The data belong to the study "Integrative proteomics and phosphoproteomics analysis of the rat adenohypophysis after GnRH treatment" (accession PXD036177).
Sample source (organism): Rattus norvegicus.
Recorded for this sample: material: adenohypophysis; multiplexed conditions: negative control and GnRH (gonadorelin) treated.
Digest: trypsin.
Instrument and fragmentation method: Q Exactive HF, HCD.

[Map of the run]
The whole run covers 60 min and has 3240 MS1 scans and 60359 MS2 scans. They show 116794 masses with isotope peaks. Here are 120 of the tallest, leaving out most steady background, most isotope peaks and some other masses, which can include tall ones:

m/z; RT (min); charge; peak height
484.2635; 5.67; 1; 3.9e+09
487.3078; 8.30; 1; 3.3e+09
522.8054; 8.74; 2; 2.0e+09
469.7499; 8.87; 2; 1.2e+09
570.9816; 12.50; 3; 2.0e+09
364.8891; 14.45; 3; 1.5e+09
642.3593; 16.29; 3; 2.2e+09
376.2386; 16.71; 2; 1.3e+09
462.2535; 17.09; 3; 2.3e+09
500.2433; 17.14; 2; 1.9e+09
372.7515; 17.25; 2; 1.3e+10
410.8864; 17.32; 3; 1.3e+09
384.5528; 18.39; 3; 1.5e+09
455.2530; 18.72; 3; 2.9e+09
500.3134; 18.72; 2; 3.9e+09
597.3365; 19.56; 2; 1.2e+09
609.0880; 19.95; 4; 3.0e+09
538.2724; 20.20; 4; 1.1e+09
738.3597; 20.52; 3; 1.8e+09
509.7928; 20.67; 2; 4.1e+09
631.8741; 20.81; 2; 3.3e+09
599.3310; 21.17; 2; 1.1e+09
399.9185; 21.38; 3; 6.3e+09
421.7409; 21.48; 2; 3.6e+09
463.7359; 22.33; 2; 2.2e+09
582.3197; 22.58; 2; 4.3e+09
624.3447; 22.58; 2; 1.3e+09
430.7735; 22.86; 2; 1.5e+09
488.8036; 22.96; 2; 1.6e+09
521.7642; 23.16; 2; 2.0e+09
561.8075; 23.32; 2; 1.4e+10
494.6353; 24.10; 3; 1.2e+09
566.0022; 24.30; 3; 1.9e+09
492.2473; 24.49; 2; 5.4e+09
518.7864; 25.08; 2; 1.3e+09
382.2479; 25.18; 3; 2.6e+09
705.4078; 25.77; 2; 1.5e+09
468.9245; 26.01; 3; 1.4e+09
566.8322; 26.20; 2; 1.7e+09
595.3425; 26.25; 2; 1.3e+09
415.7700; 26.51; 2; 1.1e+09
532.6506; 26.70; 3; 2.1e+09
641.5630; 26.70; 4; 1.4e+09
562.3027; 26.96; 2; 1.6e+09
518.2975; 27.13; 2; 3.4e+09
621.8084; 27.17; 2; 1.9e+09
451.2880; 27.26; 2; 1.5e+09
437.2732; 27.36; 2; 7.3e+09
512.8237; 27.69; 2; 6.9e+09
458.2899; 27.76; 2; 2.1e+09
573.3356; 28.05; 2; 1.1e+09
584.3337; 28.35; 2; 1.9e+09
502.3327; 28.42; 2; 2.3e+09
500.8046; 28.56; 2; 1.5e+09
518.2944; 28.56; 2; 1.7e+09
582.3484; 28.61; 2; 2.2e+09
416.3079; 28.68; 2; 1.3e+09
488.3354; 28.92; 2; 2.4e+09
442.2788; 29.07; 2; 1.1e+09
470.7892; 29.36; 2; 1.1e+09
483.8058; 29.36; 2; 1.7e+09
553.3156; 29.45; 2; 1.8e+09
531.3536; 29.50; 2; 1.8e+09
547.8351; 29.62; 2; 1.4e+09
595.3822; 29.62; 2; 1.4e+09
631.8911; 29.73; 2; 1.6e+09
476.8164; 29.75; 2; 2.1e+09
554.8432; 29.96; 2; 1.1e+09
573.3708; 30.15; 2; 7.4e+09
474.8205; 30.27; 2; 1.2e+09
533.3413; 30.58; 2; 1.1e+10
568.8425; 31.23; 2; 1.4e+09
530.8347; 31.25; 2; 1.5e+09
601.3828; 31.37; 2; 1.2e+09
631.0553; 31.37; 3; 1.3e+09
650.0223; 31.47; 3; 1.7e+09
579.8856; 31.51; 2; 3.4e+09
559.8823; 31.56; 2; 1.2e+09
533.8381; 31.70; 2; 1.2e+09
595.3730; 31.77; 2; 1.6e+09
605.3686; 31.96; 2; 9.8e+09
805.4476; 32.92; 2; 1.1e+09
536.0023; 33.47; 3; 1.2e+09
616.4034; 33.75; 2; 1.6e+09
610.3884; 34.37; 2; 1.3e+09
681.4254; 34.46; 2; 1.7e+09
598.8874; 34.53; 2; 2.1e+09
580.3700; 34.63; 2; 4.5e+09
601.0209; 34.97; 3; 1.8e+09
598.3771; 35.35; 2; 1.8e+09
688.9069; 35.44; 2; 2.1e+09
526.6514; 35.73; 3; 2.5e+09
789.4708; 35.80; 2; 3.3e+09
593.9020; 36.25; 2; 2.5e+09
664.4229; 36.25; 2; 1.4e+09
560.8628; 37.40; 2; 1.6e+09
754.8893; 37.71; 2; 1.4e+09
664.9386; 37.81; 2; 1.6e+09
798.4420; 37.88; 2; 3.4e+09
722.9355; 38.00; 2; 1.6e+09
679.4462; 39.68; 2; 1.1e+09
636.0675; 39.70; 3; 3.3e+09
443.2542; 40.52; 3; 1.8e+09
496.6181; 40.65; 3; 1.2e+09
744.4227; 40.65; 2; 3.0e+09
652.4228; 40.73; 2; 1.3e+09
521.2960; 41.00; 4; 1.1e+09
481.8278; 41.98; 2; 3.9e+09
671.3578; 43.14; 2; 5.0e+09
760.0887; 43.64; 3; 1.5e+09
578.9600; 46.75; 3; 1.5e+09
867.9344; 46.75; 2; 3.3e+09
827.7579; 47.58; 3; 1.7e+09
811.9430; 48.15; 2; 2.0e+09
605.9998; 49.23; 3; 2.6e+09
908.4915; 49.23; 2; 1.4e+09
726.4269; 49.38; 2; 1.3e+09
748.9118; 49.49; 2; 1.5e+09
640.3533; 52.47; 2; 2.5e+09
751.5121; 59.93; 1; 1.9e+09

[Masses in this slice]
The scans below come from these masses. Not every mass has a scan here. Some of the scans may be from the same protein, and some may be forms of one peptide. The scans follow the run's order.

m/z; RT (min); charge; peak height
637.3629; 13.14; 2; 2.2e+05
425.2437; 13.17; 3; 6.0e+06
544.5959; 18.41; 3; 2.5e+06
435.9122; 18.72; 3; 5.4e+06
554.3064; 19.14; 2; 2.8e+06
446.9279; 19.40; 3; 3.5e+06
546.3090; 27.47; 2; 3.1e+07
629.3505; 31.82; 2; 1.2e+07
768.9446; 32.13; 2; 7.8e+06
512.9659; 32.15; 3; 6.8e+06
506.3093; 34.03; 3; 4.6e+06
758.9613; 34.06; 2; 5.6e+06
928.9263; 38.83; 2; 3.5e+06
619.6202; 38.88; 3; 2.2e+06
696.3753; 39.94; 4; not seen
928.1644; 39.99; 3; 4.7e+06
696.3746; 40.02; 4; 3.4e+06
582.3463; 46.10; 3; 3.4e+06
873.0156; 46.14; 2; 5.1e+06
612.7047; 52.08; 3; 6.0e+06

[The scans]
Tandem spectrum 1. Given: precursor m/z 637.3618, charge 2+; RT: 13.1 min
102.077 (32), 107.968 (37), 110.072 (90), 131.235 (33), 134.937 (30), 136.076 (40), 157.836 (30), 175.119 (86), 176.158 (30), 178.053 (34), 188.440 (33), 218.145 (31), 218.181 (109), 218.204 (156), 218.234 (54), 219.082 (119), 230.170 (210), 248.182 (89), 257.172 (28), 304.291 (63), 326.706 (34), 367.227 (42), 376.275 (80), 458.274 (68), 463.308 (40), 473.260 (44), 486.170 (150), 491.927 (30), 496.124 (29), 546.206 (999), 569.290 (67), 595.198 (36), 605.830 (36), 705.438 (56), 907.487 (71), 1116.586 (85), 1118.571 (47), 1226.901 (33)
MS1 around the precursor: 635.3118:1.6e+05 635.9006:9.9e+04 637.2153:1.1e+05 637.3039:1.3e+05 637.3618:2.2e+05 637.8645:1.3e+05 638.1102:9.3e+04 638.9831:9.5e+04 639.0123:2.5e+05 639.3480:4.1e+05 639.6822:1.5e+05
Peptide matches: {"[TMT6plex]-HSDLESK[TMT6plex]": "fairly confident, 90%"}
Protein: Golgin subfamily A member 4 (Golga4, Q5U4E6)
Annotated peaks:
376.275  y1
463.308  y2
705.438  y4
907.487  y6
367.227  b1
569.290  b3
110.072  imm. H
230.170  tag ion

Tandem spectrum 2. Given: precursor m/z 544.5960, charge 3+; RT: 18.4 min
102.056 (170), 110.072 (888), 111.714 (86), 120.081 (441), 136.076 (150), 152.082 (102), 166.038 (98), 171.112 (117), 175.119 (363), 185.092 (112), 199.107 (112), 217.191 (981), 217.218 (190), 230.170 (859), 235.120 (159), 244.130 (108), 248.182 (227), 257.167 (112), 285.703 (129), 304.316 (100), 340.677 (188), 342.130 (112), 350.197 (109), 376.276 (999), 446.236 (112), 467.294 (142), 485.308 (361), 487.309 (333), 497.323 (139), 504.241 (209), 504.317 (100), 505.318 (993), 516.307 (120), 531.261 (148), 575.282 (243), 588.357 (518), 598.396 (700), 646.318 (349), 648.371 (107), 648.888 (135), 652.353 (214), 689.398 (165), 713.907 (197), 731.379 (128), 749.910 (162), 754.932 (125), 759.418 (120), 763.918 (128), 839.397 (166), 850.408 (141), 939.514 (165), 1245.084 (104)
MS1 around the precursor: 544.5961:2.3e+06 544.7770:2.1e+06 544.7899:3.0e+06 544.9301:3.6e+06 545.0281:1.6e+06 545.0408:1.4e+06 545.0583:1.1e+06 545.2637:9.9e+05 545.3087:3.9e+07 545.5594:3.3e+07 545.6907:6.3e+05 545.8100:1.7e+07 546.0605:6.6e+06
Peptide matches: {"[TMT6plex]-C[Carbamidomethyl]NAAFGAHDFHR": "leaning, 75%", "other": "doubtful, 25%"}
Protein: E3 ubiquitin-protein ligase BRE1B (Rnf40, Q8CJB9), if the peptide is right
Annotated peaks:
175.119  y1
839.397  y7
504.241  b2
575.282  b3
646.318  b4
850.408  b6
110.072  imm. H
120.081  imm. F
230.170  tag ion

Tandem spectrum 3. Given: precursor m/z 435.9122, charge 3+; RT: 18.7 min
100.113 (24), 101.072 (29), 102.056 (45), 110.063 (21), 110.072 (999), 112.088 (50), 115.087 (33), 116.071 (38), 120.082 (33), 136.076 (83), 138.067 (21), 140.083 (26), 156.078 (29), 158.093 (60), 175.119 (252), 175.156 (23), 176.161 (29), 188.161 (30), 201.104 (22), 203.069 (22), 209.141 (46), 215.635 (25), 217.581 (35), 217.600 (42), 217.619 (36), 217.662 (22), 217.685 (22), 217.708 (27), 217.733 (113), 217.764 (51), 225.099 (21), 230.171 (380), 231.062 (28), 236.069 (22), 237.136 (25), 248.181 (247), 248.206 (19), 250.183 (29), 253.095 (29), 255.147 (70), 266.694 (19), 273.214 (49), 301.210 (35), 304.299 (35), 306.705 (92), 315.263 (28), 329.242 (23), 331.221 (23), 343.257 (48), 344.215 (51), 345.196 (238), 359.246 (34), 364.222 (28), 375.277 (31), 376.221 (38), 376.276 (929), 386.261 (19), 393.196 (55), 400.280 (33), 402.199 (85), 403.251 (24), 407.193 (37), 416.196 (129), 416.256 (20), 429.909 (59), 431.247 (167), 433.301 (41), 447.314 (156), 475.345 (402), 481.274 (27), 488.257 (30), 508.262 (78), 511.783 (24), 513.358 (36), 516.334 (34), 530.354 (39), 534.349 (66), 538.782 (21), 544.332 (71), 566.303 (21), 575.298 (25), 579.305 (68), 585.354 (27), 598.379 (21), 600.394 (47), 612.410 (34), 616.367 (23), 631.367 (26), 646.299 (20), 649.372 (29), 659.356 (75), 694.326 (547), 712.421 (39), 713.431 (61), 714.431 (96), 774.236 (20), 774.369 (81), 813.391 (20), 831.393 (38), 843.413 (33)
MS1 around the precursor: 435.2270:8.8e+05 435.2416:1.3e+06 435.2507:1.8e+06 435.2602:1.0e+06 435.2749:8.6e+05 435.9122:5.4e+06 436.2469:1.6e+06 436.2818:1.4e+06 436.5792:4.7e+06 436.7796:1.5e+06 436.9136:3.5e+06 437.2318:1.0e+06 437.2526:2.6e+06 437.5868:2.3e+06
Peptide matches: {"[TMT6plex]-N[Deamidated]YADHVK[TMT6plex]": "confident, 98%"}
Protein: Oxaloacetate tautomerase FAHD1, mitochondrial (Fahd1, Q6AYQ8)
Annotated peaks:
376.276  y1
475.345  y2
612.410  y3
306.705  y3²⁺
364.222  y4²⁺
481.274  y6²⁺
345.196  b1
508.262  b2
579.305  b3
694.326  b4
831.393  b5
416.196  b5²⁺
359.246  y1-NH3
407.193  b5-H2O²⁺
429.909  prec-H2O³⁺
209.141  int. HV-CO
225.099  int. DH-CO
237.136  int. HV
253.095  int. DH
110.072  imm. H
136.076  imm. Y
230.171  tag ion

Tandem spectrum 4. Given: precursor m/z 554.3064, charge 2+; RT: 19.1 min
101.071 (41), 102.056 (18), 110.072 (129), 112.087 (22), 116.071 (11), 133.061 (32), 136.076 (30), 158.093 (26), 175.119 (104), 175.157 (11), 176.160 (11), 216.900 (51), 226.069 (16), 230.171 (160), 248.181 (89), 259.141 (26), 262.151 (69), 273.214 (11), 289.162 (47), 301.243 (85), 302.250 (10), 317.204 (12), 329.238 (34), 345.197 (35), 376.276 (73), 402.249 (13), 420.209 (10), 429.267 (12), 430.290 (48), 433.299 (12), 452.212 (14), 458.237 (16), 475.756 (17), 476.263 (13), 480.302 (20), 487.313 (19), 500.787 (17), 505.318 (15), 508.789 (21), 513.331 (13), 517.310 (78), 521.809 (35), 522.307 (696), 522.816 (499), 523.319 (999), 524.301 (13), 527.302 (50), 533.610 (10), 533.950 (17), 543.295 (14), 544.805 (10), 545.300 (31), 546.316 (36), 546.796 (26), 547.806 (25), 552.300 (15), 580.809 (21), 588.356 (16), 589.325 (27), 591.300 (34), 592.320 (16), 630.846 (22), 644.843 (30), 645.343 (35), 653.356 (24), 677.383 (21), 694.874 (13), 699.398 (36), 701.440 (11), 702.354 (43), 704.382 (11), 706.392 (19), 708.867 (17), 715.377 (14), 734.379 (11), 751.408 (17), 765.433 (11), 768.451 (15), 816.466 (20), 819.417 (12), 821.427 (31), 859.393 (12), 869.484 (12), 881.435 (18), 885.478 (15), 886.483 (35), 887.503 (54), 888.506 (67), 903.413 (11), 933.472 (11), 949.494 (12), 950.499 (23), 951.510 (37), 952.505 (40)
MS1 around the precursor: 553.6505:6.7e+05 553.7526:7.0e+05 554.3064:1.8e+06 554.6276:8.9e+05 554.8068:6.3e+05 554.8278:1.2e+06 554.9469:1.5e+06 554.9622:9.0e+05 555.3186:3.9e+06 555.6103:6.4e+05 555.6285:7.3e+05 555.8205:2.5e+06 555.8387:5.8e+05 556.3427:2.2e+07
Peptide matches: {"[TMT6plex]-VM[Oxidation]DLQTR": "fairly confident, 90%"}
Protein: Golgin subfamily A member 4 (Golga4, Q5U4E6)
Annotated peaks:
175.119  y1
517.310  y4
329.238  b1
591.300  b3
704.382  b4
158.093  y1-NH3
259.141  y2-NH3
715.377  y6-CH4SO
527.302  b3-CH4SO
301.243  a1
522.307  prec-CH4SO²⁺
545.300  prec-H2O²⁺
101.071  imm. Q
112.087  imm. R-NH3
230.171  tag ion

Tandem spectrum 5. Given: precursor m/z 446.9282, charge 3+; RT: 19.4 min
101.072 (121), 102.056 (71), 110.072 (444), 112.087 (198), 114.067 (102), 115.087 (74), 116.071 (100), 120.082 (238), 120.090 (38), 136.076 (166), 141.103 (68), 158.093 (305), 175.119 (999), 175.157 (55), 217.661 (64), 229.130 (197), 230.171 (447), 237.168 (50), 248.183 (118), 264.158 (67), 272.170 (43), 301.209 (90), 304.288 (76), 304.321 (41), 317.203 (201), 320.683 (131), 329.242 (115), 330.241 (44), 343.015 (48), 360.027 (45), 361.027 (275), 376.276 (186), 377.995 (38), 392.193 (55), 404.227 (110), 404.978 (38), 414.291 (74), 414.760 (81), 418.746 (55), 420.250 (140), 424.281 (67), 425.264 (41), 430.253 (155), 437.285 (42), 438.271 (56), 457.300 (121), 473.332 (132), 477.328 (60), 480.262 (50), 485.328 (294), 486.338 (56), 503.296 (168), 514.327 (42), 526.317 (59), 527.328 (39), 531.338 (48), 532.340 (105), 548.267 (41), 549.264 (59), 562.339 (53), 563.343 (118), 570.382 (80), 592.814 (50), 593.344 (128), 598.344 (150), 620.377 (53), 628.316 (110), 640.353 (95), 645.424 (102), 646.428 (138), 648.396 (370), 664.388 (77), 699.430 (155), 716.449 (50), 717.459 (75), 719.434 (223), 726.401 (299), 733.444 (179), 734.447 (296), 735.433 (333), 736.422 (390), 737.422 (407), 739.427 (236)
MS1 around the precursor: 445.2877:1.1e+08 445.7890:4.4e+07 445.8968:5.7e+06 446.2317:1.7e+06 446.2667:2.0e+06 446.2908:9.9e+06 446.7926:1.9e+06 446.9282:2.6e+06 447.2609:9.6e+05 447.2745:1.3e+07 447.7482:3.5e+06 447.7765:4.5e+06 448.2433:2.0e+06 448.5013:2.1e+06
Peptide matches: {"[TMT6plex]-VQLEHVQTR": "confident, 99%"}
Protein: E3 ubiquitin-protein ligase BRE1B (Rnf40, Q8CJB9)
Annotated peaks:
175.119  y1
404.227  y3
503.296  y4
640.353  y5
320.683  y5²⁺
329.242  b1
457.300  b2
570.382  b3
699.430  b4
418.746  b5²⁺
158.093  y1-NH3
101.072  imm. Q
102.056  imm. E
110.072  imm. H
112.087  imm. R-NH3
230.171  tag ion

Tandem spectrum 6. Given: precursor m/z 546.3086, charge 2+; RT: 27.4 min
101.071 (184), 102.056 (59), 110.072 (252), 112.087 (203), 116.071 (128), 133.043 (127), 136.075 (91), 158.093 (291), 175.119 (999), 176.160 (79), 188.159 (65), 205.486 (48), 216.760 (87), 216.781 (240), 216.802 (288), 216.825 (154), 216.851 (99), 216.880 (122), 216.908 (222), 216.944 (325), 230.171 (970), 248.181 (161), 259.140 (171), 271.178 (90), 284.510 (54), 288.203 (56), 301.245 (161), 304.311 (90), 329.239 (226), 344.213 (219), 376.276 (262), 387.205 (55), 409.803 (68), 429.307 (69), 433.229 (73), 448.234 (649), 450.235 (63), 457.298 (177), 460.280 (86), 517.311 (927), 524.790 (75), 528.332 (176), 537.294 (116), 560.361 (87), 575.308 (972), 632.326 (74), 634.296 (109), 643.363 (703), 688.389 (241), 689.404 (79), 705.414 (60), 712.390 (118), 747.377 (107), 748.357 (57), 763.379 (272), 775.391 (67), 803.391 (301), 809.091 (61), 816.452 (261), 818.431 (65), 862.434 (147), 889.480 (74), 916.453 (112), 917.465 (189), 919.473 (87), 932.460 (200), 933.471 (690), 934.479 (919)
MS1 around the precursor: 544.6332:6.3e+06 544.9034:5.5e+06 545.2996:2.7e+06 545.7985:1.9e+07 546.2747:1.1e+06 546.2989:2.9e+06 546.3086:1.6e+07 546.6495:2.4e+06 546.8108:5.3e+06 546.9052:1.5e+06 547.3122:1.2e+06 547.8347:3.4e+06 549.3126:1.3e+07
Relative to scan 4, the neutral mass is about 16.00 Da lighter. Recurring here: scan 4's b1, y1 and y4. Shifted by that mass: that scan's b3 to 575.308, b4 to 688.389.
Peptide matches: {"[TMT6plex]-VMDLQTR": "confident, 99%"}
Protein: Golgin subfamily A member 4 (Golga4, Q5U4E6)
Annotated peaks:
175.119  y1
517.311  y4
763.379  y6
329.239  b1
460.280  b2
575.308  b3
688.389  b4
816.452  b5
158.093  y1-NH3
259.140  y2-NH3
301.245  a1
101.071  imm. Q
112.087  imm. R-NH3
230.171  tag ion

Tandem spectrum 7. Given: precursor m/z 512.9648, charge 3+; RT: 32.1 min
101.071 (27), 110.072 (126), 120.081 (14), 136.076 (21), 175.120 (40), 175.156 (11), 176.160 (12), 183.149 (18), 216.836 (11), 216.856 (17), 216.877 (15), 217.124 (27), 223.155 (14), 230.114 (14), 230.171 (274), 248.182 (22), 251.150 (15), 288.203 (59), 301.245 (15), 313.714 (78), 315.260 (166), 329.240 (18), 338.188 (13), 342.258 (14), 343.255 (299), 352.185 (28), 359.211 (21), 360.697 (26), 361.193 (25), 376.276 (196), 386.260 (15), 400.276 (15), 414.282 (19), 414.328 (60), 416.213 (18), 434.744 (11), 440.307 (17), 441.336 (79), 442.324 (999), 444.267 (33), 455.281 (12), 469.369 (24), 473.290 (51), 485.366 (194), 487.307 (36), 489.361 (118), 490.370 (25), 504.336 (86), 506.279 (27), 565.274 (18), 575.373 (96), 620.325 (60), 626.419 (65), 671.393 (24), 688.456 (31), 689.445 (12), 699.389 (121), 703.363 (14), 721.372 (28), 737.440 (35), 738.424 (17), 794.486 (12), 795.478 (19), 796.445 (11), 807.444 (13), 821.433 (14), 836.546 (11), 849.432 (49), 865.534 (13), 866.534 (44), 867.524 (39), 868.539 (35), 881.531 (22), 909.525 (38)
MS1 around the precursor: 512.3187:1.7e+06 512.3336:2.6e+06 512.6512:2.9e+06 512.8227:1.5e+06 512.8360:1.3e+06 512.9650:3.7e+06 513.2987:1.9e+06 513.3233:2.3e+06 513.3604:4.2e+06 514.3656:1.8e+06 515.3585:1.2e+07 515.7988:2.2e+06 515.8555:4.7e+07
Peptide matches: {"[TMT6plex]-EFNTQLAQK[TMT6plex]": "confident, 99%"}
Protein: Golgin subfamily A member 4 (Golga4, Q5U4E6)
Annotated peaks:
376.276  y1
504.336  y2
575.373  y3
688.456  y4
359.211  b1
506.279  b2
620.325  b3
721.372  b4
849.432  b5
487.307  y2-NH3
703.363  b4-H2O
821.433  a5
101.071  imm. Q
120.081  imm. F
230.171  tag ion

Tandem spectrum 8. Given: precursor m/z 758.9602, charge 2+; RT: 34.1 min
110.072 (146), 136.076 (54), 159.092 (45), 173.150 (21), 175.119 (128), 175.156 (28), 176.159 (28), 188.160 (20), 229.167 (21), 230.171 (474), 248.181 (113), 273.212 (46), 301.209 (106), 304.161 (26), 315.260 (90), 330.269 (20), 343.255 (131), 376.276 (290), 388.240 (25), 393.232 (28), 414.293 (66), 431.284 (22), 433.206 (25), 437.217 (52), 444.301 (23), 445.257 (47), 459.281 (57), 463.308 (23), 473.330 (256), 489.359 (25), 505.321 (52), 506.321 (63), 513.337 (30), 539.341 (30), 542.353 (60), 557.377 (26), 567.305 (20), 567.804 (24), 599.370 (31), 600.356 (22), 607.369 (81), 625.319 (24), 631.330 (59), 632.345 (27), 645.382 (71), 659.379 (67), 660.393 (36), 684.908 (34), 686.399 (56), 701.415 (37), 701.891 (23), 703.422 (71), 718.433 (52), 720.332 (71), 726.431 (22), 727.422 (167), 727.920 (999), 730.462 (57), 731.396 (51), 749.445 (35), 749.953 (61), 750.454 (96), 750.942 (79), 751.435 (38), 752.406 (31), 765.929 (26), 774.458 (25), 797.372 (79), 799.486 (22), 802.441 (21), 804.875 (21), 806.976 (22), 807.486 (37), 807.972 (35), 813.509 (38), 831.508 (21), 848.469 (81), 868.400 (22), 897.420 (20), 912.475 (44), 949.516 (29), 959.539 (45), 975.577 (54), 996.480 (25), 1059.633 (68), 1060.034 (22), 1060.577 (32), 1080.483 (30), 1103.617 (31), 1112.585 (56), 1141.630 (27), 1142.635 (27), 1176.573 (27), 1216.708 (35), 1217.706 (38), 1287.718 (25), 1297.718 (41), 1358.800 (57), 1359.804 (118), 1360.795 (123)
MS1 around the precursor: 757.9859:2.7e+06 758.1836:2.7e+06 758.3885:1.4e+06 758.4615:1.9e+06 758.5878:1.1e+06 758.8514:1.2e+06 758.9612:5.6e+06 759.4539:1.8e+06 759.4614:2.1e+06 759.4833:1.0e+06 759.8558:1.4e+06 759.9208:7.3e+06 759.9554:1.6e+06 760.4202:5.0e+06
Peptide matches: {"[TMT6plex]-ALQGSLGGVEK[TMT6plex]": "confident, 99%"}
Protein: E3 ubiquitin-protein ligase BRE1B (Rnf40, Q8CJB9)
Annotated peaks:
376.276  y1
505.321  y2
718.433  y5
831.508  y6
975.577  y8
1103.617  y9
1216.708  y10
301.209  b1
414.293  b2
542.353  b3
599.370  b4
686.399  b5
799.486  b6
1141.630  b10
701.415  y5-NH3
813.509  y6-H2O
600.356  y10-NH3²⁺
273.212  a1
749.953  prec-H2O²⁺
750.454  prec-NH3²⁺
230.171  tag ion
1142.635  b10 M+1
1217.706  y10 M+1
Looks chimeric with: [TMT6plex]-YTMGDAPDFDR, 2+, precursor 758.85. Ions: y1 175.119, y3 437.217, b3 625.319, y6 720.332, b5 797.372, b8 1080.483

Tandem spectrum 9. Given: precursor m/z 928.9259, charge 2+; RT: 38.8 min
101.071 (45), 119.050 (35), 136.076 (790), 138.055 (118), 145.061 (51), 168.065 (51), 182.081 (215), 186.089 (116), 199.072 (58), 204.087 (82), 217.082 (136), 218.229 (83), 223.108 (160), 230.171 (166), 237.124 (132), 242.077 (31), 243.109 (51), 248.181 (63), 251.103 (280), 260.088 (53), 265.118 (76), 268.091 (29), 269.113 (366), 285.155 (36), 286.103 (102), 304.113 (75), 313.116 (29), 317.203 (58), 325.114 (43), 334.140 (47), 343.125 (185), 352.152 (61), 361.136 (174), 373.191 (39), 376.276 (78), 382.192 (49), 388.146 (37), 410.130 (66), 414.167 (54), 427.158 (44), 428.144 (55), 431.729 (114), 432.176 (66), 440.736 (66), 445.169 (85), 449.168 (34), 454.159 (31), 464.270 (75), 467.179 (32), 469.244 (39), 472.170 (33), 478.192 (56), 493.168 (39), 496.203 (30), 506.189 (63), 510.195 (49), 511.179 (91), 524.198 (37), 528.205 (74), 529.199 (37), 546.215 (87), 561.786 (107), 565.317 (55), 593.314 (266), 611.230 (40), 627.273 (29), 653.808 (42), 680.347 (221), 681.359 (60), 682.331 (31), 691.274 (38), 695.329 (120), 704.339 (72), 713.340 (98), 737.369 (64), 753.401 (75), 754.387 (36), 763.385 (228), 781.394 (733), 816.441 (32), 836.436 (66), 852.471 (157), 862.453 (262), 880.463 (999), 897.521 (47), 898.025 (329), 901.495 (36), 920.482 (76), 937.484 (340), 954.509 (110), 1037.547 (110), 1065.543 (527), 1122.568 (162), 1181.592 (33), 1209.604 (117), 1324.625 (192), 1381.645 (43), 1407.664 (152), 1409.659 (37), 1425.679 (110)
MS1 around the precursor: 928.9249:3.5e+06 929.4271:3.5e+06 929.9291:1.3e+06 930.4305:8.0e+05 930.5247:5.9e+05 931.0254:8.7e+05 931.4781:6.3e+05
Peptide matches: {"[TMT6plex]-SFESTVGQGSDTYSY": "confident, 99%"}
Protein: Cation-dependent mannose-6-phosphate receptor (M6pr, Q6AY20)
Annotated peaks:
182.081  y1
269.113  y2
432.176  y3
317.203  b1
464.270  b2
593.314  b3
680.347  b4
781.394  b5
880.463  b6
937.484  b7
1065.543  b8
1122.568  b9
1209.604  b10
1324.625  b11
1425.679  b12
251.103  y2-H2O
414.167  y3-H2O
763.385  b5-H2O
862.453  b6-H2O
1407.664  b12-H2O
565.317  a3
753.401  a5
852.471  a6
1037.547  a8
145.061  int. GS
186.089  int. GQ
199.072  int. ES-H2O
217.082  int. ES
237.124  int. TY-CO
242.077  int. GSD-H2O
243.109  int. GQG
260.088  int. GSD
265.118  int. TY
285.155  int. VGQ
286.103  int. SDT-H2O
304.113  int. SDT
334.140  int. TYS-H2O
352.152  int. TYS
361.136  int. GSDT
388.146  int. QGSD
467.179  int. SDTY
101.071  imm. Q
136.076  imm. Y
230.171  tag ion

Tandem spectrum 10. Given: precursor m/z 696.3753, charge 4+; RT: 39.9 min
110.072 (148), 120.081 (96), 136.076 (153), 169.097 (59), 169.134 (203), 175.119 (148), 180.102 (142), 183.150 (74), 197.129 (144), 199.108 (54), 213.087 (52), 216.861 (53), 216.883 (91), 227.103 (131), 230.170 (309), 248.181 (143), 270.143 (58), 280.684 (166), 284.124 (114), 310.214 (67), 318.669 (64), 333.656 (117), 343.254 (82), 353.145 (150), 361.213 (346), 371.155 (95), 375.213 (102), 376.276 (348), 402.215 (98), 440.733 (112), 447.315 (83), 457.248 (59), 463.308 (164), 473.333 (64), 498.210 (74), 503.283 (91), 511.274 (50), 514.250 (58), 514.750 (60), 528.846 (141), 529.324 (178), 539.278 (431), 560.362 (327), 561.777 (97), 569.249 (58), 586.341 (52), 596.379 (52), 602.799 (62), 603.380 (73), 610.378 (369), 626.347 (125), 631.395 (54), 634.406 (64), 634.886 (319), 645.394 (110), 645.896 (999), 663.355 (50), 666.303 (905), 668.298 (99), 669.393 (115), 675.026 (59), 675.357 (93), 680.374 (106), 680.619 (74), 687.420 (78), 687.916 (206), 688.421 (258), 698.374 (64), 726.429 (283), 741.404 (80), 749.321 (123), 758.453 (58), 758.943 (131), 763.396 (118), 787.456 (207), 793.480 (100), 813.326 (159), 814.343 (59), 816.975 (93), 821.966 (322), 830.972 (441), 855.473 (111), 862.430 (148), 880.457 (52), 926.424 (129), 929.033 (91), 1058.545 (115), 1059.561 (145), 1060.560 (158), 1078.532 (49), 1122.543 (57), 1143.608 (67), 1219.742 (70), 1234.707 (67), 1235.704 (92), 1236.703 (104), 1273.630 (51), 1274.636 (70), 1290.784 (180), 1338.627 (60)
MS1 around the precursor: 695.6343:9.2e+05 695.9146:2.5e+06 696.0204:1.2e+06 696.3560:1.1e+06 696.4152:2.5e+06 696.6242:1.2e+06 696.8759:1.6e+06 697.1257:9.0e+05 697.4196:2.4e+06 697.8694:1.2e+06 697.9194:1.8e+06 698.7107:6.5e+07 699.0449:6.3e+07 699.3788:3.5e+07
Peptide matches: {"[TMT6plex]-LK[TMT6plex]PSTAYAPEGSPVLM[Oxidation]PAYC[Carbamidomethyl]R": "confident, 99%"}
Protein: Oxaloacetate tautomerase FAHD1, mitochondrial (Fahd1, Q6AYQ8)
Annotated peaks:
175.119  y1
498.210  y3
569.249  y4
666.303  y5
333.656  y5²⁺
926.424  y7
1122.543  y9
561.777  y9²⁺
343.254  b1
528.846  b6²⁺
1219.742  b7
610.378  b7²⁺
1290.784  b8
645.896  b8²⁺
758.943  b10²⁺
787.456  b11²⁺
830.972  b12²⁺
929.033  b14²⁺
862.430  y7-CH4SO
1058.545  y9-CH4SO
821.966  b12-H2O²⁺
680.374  prec-CH4SO⁴⁺
284.124  int. PEG
310.214  int. PVL
371.155  int. PEGS
457.248  int. PVLM[Oxidation]
136.076  imm. Y
230.170  tag ion
680.619  prec-CH4SO⁴⁺ M+1

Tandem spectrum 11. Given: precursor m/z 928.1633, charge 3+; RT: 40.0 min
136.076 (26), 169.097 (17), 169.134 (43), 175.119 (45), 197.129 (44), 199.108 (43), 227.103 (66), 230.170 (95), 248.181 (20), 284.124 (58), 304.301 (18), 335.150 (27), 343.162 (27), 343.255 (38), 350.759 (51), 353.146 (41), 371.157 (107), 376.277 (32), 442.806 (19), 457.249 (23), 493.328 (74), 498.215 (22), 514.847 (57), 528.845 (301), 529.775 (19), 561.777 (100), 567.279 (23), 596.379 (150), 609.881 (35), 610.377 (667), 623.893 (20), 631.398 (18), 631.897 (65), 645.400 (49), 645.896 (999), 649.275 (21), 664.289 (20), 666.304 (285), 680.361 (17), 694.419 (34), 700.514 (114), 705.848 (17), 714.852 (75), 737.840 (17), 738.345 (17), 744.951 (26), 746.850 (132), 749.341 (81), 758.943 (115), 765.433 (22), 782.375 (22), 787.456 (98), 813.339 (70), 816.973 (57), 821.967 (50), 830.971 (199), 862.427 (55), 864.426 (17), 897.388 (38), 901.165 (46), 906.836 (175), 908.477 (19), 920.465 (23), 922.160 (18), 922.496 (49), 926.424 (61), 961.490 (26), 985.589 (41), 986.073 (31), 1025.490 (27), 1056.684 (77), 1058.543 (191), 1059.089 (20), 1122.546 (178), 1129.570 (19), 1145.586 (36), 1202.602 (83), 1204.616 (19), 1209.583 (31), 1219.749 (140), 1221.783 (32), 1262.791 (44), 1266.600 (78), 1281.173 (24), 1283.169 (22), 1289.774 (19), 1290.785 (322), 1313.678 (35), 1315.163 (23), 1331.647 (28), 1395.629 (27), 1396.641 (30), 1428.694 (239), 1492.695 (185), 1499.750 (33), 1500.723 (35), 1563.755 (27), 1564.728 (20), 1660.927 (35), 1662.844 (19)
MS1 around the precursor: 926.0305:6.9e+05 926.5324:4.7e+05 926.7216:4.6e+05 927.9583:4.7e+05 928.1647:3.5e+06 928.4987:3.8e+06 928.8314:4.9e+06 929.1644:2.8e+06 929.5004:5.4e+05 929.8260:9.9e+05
Same neutral mass as scan 10, at another charge and at about the same time. Recurring here: that scan's b11²⁺, b12²⁺, y1, y3, y5, y7, y9 and y9²⁺.
Peptide matches: {"[TMT6plex]-LK[TMT6plex]PSTAYAPEGSPVLM[Oxidation]PAYC[Carbamidomethyl]R": "confident, 99%"}
Protein: Oxaloacetate tautomerase FAHD1, mitochondrial (Fahd1, Q6AYQ8)
Annotated peaks:
175.119  y1
335.150  y2
498.215  y3
666.304  y5
813.339  y6
926.424  y7
1025.490  y8
1122.546  y9
561.777  y9²⁺
1209.583  y10
1266.600  y11
1492.695  y13
746.850  y13²⁺
782.375  y14²⁺
343.255  b1
700.514  b2
350.759  b2²⁺
442.806  b4²⁺
493.328  b5²⁺
1056.684  b6
528.845  b6²⁺
1219.749  b7
610.377  b7²⁺
1290.785  b8
645.896  b8²⁺
694.419  b9²⁺
758.943  b10²⁺
787.456  b11²⁺
1660.927  b12
830.971  b12²⁺
1059.089  b16²⁺
649.275  y5-NH3
749.341  y6-CH4SO
862.427  y7-CH4SO
961.490  y8-CH4SO
1058.543  y9-CH4SO
529.775  y9-CH4SO²⁺
1145.586  y10-CH4SO
1202.602  y11-CH4SO
1331.647  y12-CH4SO
1428.694  y13-CH4SO
714.852  y13-CH4SO²⁺
737.840  y13-H2O²⁺
738.345  y13-NH3²⁺
821.967  b12-H2O²⁺
1262.791  a8
906.836  prec-CH4SO³⁺
922.160  prec-H2O³⁺
169.097  int. AP
169.134  int. PV-CO
197.129  int. PV
199.108  int. PE-CO
227.103  int. PE
284.124  int. PEG
371.157  int. PEGS
457.249  int. PVLM[Oxidation]
567.279  int. PEGSPV
136.076  imm. Y
230.170  tag ion
922.496  prec-H2O³⁺ M+1

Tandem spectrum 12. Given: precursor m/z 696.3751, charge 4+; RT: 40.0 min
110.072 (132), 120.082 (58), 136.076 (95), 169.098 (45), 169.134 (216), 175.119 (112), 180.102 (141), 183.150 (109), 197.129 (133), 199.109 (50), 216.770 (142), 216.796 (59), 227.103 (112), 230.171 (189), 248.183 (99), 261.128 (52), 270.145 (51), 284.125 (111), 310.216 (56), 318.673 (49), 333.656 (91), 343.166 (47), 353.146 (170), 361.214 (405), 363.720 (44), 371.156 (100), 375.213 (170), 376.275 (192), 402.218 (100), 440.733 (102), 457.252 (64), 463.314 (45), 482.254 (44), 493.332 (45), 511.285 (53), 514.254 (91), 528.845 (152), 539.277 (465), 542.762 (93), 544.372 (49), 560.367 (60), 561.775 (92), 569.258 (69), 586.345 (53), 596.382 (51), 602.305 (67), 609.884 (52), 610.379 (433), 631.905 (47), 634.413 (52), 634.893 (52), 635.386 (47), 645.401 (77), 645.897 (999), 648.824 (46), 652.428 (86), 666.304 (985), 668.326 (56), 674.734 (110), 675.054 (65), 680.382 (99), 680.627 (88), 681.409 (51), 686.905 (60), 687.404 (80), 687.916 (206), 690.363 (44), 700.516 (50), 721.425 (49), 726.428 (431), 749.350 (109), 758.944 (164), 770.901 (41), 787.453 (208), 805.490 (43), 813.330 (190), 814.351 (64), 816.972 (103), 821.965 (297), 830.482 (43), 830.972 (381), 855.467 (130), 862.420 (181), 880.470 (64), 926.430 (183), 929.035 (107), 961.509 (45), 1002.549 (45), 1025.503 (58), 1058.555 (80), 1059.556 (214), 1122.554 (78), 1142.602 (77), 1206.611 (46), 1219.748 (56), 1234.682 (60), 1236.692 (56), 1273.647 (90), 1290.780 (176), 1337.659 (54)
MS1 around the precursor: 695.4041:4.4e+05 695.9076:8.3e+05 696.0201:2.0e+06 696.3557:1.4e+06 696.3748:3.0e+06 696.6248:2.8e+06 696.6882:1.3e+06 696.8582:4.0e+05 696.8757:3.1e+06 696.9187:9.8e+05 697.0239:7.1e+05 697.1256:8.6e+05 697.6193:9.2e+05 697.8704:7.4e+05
Same precursor as scan 10 and at about the same time. Shared peaks include that scan's b14²⁺, y1, y4, y5, y5²⁺, y7, y9 and y9²⁺.
Peptide matches: {"[TMT6plex]-LK[TMT6plex]PSTAYAPEGSPVLM[Oxidation]PAYC[Carbamidomethyl]R": "confident, 99%"}
Protein: Oxaloacetate tautomerase FAHD1, mitochondrial (Fahd1, Q6AYQ8)
Annotated peaks:
175.119  y1
569.258  y4
666.304  y5
333.656  y5²⁺
813.330  y6
926.430  y7
1025.503  y8
1122.554  y9
561.775  y9²⁺
700.516  b2
493.332  b5²⁺
528.845  b6²⁺
1219.748  b7
610.379  b7²⁺
1290.780  b8
645.897  b8²⁺
758.944  b10²⁺
787.453  b11²⁺
830.972  b12²⁺
929.035  b14²⁺
862.420  y7-CH4SO
1058.555  y9-CH4SO
821.965  b12-H2O²⁺
284.125  int. PEG
310.216  int. PVL
371.156  int. PEGS
457.252  int. PVLM[Oxidation]
136.076  imm. Y
230.171  tag ion

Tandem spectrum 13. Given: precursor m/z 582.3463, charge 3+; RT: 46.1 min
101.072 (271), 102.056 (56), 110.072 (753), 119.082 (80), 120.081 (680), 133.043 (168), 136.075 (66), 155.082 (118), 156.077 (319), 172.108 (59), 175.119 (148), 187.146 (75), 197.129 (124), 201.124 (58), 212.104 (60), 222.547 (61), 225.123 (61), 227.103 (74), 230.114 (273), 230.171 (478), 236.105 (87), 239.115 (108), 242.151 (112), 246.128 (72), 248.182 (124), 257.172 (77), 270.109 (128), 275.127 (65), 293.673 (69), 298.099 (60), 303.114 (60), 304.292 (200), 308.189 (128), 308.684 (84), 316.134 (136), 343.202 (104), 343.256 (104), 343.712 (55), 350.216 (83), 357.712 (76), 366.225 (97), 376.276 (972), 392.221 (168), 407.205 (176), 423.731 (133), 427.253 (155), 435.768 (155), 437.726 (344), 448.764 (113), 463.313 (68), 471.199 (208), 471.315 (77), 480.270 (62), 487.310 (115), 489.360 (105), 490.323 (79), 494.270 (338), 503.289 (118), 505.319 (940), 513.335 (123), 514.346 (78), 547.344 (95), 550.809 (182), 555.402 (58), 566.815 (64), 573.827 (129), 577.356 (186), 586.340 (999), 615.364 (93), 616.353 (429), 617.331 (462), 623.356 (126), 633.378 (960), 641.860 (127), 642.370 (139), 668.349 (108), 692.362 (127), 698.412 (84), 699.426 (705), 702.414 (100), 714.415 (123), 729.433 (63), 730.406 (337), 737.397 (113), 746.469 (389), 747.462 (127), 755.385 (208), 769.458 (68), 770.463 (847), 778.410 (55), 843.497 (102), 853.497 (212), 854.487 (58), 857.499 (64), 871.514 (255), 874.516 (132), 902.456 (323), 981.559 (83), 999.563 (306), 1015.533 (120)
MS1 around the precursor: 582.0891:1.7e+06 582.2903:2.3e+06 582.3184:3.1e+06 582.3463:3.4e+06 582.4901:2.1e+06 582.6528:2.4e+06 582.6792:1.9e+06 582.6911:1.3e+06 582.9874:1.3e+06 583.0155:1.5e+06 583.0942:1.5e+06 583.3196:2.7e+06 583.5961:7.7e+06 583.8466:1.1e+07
Peptide matches: {"[TMT6plex]-LQDLATQLQEK[TMT6plex]": "confident, 99%"}
Protein: E3 ubiquitin-protein ligase BRE1B (Rnf40, Q8CJB9)
Annotated peaks:
376.276  y1
505.319  y2
633.378  y3
746.469  y4
874.516  y5
343.256  b1
471.315  b2
586.340  b3
699.426  b4
770.463  b5
871.514  b6
999.563  b7
487.310  y2-H2O
615.364  y3-H2O
616.353  y3-NH3
308.189  y3-H2O²⁺
308.684  y3-NH3²⁺
729.433  y4-NH3
857.499  y5-NH3
853.497  b6-H2O
854.487  b6-NH3
981.559  b7-H2O
212.104  int. TQ-H2O
230.114  int. TQ
242.151  int. QL
101.072  imm. Q
102.056  imm. E
230.171  tag ion

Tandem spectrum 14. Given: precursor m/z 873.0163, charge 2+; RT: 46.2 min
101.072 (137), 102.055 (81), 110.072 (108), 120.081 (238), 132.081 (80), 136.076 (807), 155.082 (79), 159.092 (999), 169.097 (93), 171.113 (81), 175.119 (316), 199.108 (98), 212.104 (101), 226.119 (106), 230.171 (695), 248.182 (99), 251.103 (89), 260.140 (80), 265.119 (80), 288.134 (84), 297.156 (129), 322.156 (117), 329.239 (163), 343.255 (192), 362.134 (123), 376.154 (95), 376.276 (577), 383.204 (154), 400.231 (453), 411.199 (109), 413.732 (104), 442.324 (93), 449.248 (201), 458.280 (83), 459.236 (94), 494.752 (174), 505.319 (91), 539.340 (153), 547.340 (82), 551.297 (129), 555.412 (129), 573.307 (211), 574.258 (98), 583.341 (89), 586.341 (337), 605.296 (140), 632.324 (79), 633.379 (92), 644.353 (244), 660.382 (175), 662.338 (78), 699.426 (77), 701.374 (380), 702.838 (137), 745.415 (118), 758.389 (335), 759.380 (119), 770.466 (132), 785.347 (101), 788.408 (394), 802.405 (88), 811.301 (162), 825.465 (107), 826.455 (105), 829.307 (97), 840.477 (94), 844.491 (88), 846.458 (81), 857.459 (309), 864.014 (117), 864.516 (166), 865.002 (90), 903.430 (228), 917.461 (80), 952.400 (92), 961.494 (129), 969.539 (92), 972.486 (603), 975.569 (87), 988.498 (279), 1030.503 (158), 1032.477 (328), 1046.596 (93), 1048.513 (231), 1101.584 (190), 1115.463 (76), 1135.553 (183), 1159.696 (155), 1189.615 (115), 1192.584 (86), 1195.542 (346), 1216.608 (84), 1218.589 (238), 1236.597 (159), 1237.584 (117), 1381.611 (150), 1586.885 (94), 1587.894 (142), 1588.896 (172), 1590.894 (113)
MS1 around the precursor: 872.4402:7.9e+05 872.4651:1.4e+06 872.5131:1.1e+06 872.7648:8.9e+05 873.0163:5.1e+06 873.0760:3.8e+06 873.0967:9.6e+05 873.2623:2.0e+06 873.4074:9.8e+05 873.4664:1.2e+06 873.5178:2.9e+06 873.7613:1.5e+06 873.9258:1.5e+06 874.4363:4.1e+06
The same neutral mass as scan 13, in a different charge state and at about the same time. Shared peaks include that scan's b1, b3, b4, b5, y1, y2 and y3.
Peptide matches: {"[TMT6plex]-LQDLATQLQEK[TMT6plex]": "fairly confident, 90%"}
Protein: E3 ubiquitin-protein ligase BRE1B (Rnf40, Q8CJB9)
Annotated peaks:
376.276  y1
505.319  y2
633.379  y3
975.569  y6
1046.596  y7
1159.696  y8
343.255  b1
586.341  b3
699.426  b4
770.466  b5
864.014  prec-H2O²⁺
101.072  imm. Q
102.055  imm. E
230.171  tag ion
864.516  prec-H2O²⁺ M+1

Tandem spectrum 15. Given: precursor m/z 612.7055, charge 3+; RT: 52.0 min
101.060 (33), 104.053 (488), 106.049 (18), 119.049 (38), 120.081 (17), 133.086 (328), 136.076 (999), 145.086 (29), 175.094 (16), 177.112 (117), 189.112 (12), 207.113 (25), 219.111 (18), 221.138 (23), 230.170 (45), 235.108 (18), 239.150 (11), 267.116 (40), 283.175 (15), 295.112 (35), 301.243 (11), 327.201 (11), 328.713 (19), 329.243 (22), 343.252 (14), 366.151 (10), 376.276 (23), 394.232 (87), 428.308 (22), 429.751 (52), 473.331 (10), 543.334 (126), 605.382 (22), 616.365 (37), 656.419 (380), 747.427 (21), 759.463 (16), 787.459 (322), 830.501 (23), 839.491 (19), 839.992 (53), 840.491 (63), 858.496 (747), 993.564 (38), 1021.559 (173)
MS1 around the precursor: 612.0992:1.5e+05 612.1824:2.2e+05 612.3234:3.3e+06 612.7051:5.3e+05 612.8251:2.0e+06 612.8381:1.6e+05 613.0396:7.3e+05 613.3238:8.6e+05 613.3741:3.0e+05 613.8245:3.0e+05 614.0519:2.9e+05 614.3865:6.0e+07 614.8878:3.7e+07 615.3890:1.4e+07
Peptide matches: unknown

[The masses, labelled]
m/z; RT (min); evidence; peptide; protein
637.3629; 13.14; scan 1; [TMT6plex]-HSDLESK[TMT6plex]; Golga4
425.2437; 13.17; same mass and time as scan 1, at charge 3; [TMT6plex]-HSDLESK[TMT6plex]; Golga4
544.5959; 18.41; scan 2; [TMT6plex]-C[Carbamidomethyl]NAAFGAHDFHR (uncertain); Rnf40, if the peptide is right
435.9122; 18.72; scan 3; [TMT6plex]-N[Deamidated]YADHVK[TMT6plex]; Fahd1
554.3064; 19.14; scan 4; [TMT6plex]-VM[Oxidation]DLQTR; Golga4
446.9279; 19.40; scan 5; [TMT6plex]-VQLEHVQTR; Rnf40
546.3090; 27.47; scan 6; [TMT6plex]-VMDLQTR; Golga4
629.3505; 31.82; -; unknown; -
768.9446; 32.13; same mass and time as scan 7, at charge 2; [TMT6plex]-EFNTQLAQK[TMT6plex]; Golga4
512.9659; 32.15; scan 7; [TMT6plex]-EFNTQLAQK[TMT6plex]; Golga4
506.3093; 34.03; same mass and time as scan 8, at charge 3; [TMT6plex]-ALQGSLGGVEK[TMT6plex]; Rnf40
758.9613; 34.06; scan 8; [TMT6plex]-ALQGSLGGVEK[TMT6plex]; Rnf40
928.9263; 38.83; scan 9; [TMT6plex]-SFESTVGQGSDTYSY; M6pr
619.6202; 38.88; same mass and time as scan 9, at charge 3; [TMT6plex]-SFESTVGQGSDTYSY; M6pr
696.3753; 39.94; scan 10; [TMT6plex]-LK[TMT6plex]PSTAYAPEGSPVLM[Oxidation]PAYC[Carbamidomethyl]R; Fahd1
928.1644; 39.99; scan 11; [TMT6plex]-LK[TMT6plex]PSTAYAPEGSPVLM[Oxidation]PAYC[Carbamidomethyl]R; Fahd1
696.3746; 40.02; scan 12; [TMT6plex]-LK[TMT6plex]PSTAYAPEGSPVLM[Oxidation]PAYC[Carbamidomethyl]R; Fahd1
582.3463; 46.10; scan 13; [TMT6plex]-LQDLATQLQEK[TMT6plex]; Rnf40
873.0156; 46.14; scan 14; [TMT6plex]-LQDLATQLQEK[TMT6plex]; Rnf40
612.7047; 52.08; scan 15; unknown; -

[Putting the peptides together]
- Scans 1, 4, 6 and 7: 3 peptides of Golgin subfamily A member 4 (Golga4, Q5U4E6). These scans cover residues 1957-1963, 2032-2040 and 2106-2112 of its 2259 residues.
- Scans 3, 10, 11 and 12: 2 peptides of Oxaloacetate tautomerase FAHD1, mitochondrial (Fahd1, Q6AYQ8). These scans cover residues 23-29 and 43-63 of its 221 residues.
- Scans 5, 8, 13 and 14: 3 peptides of E3 ubiquitin-protein ligase BRE1B (Rnf40, Q8CJB9). These scans cover residues 241-251, 838-848 and 876-884 of its 1002 residues. Scan 2 may belong here too.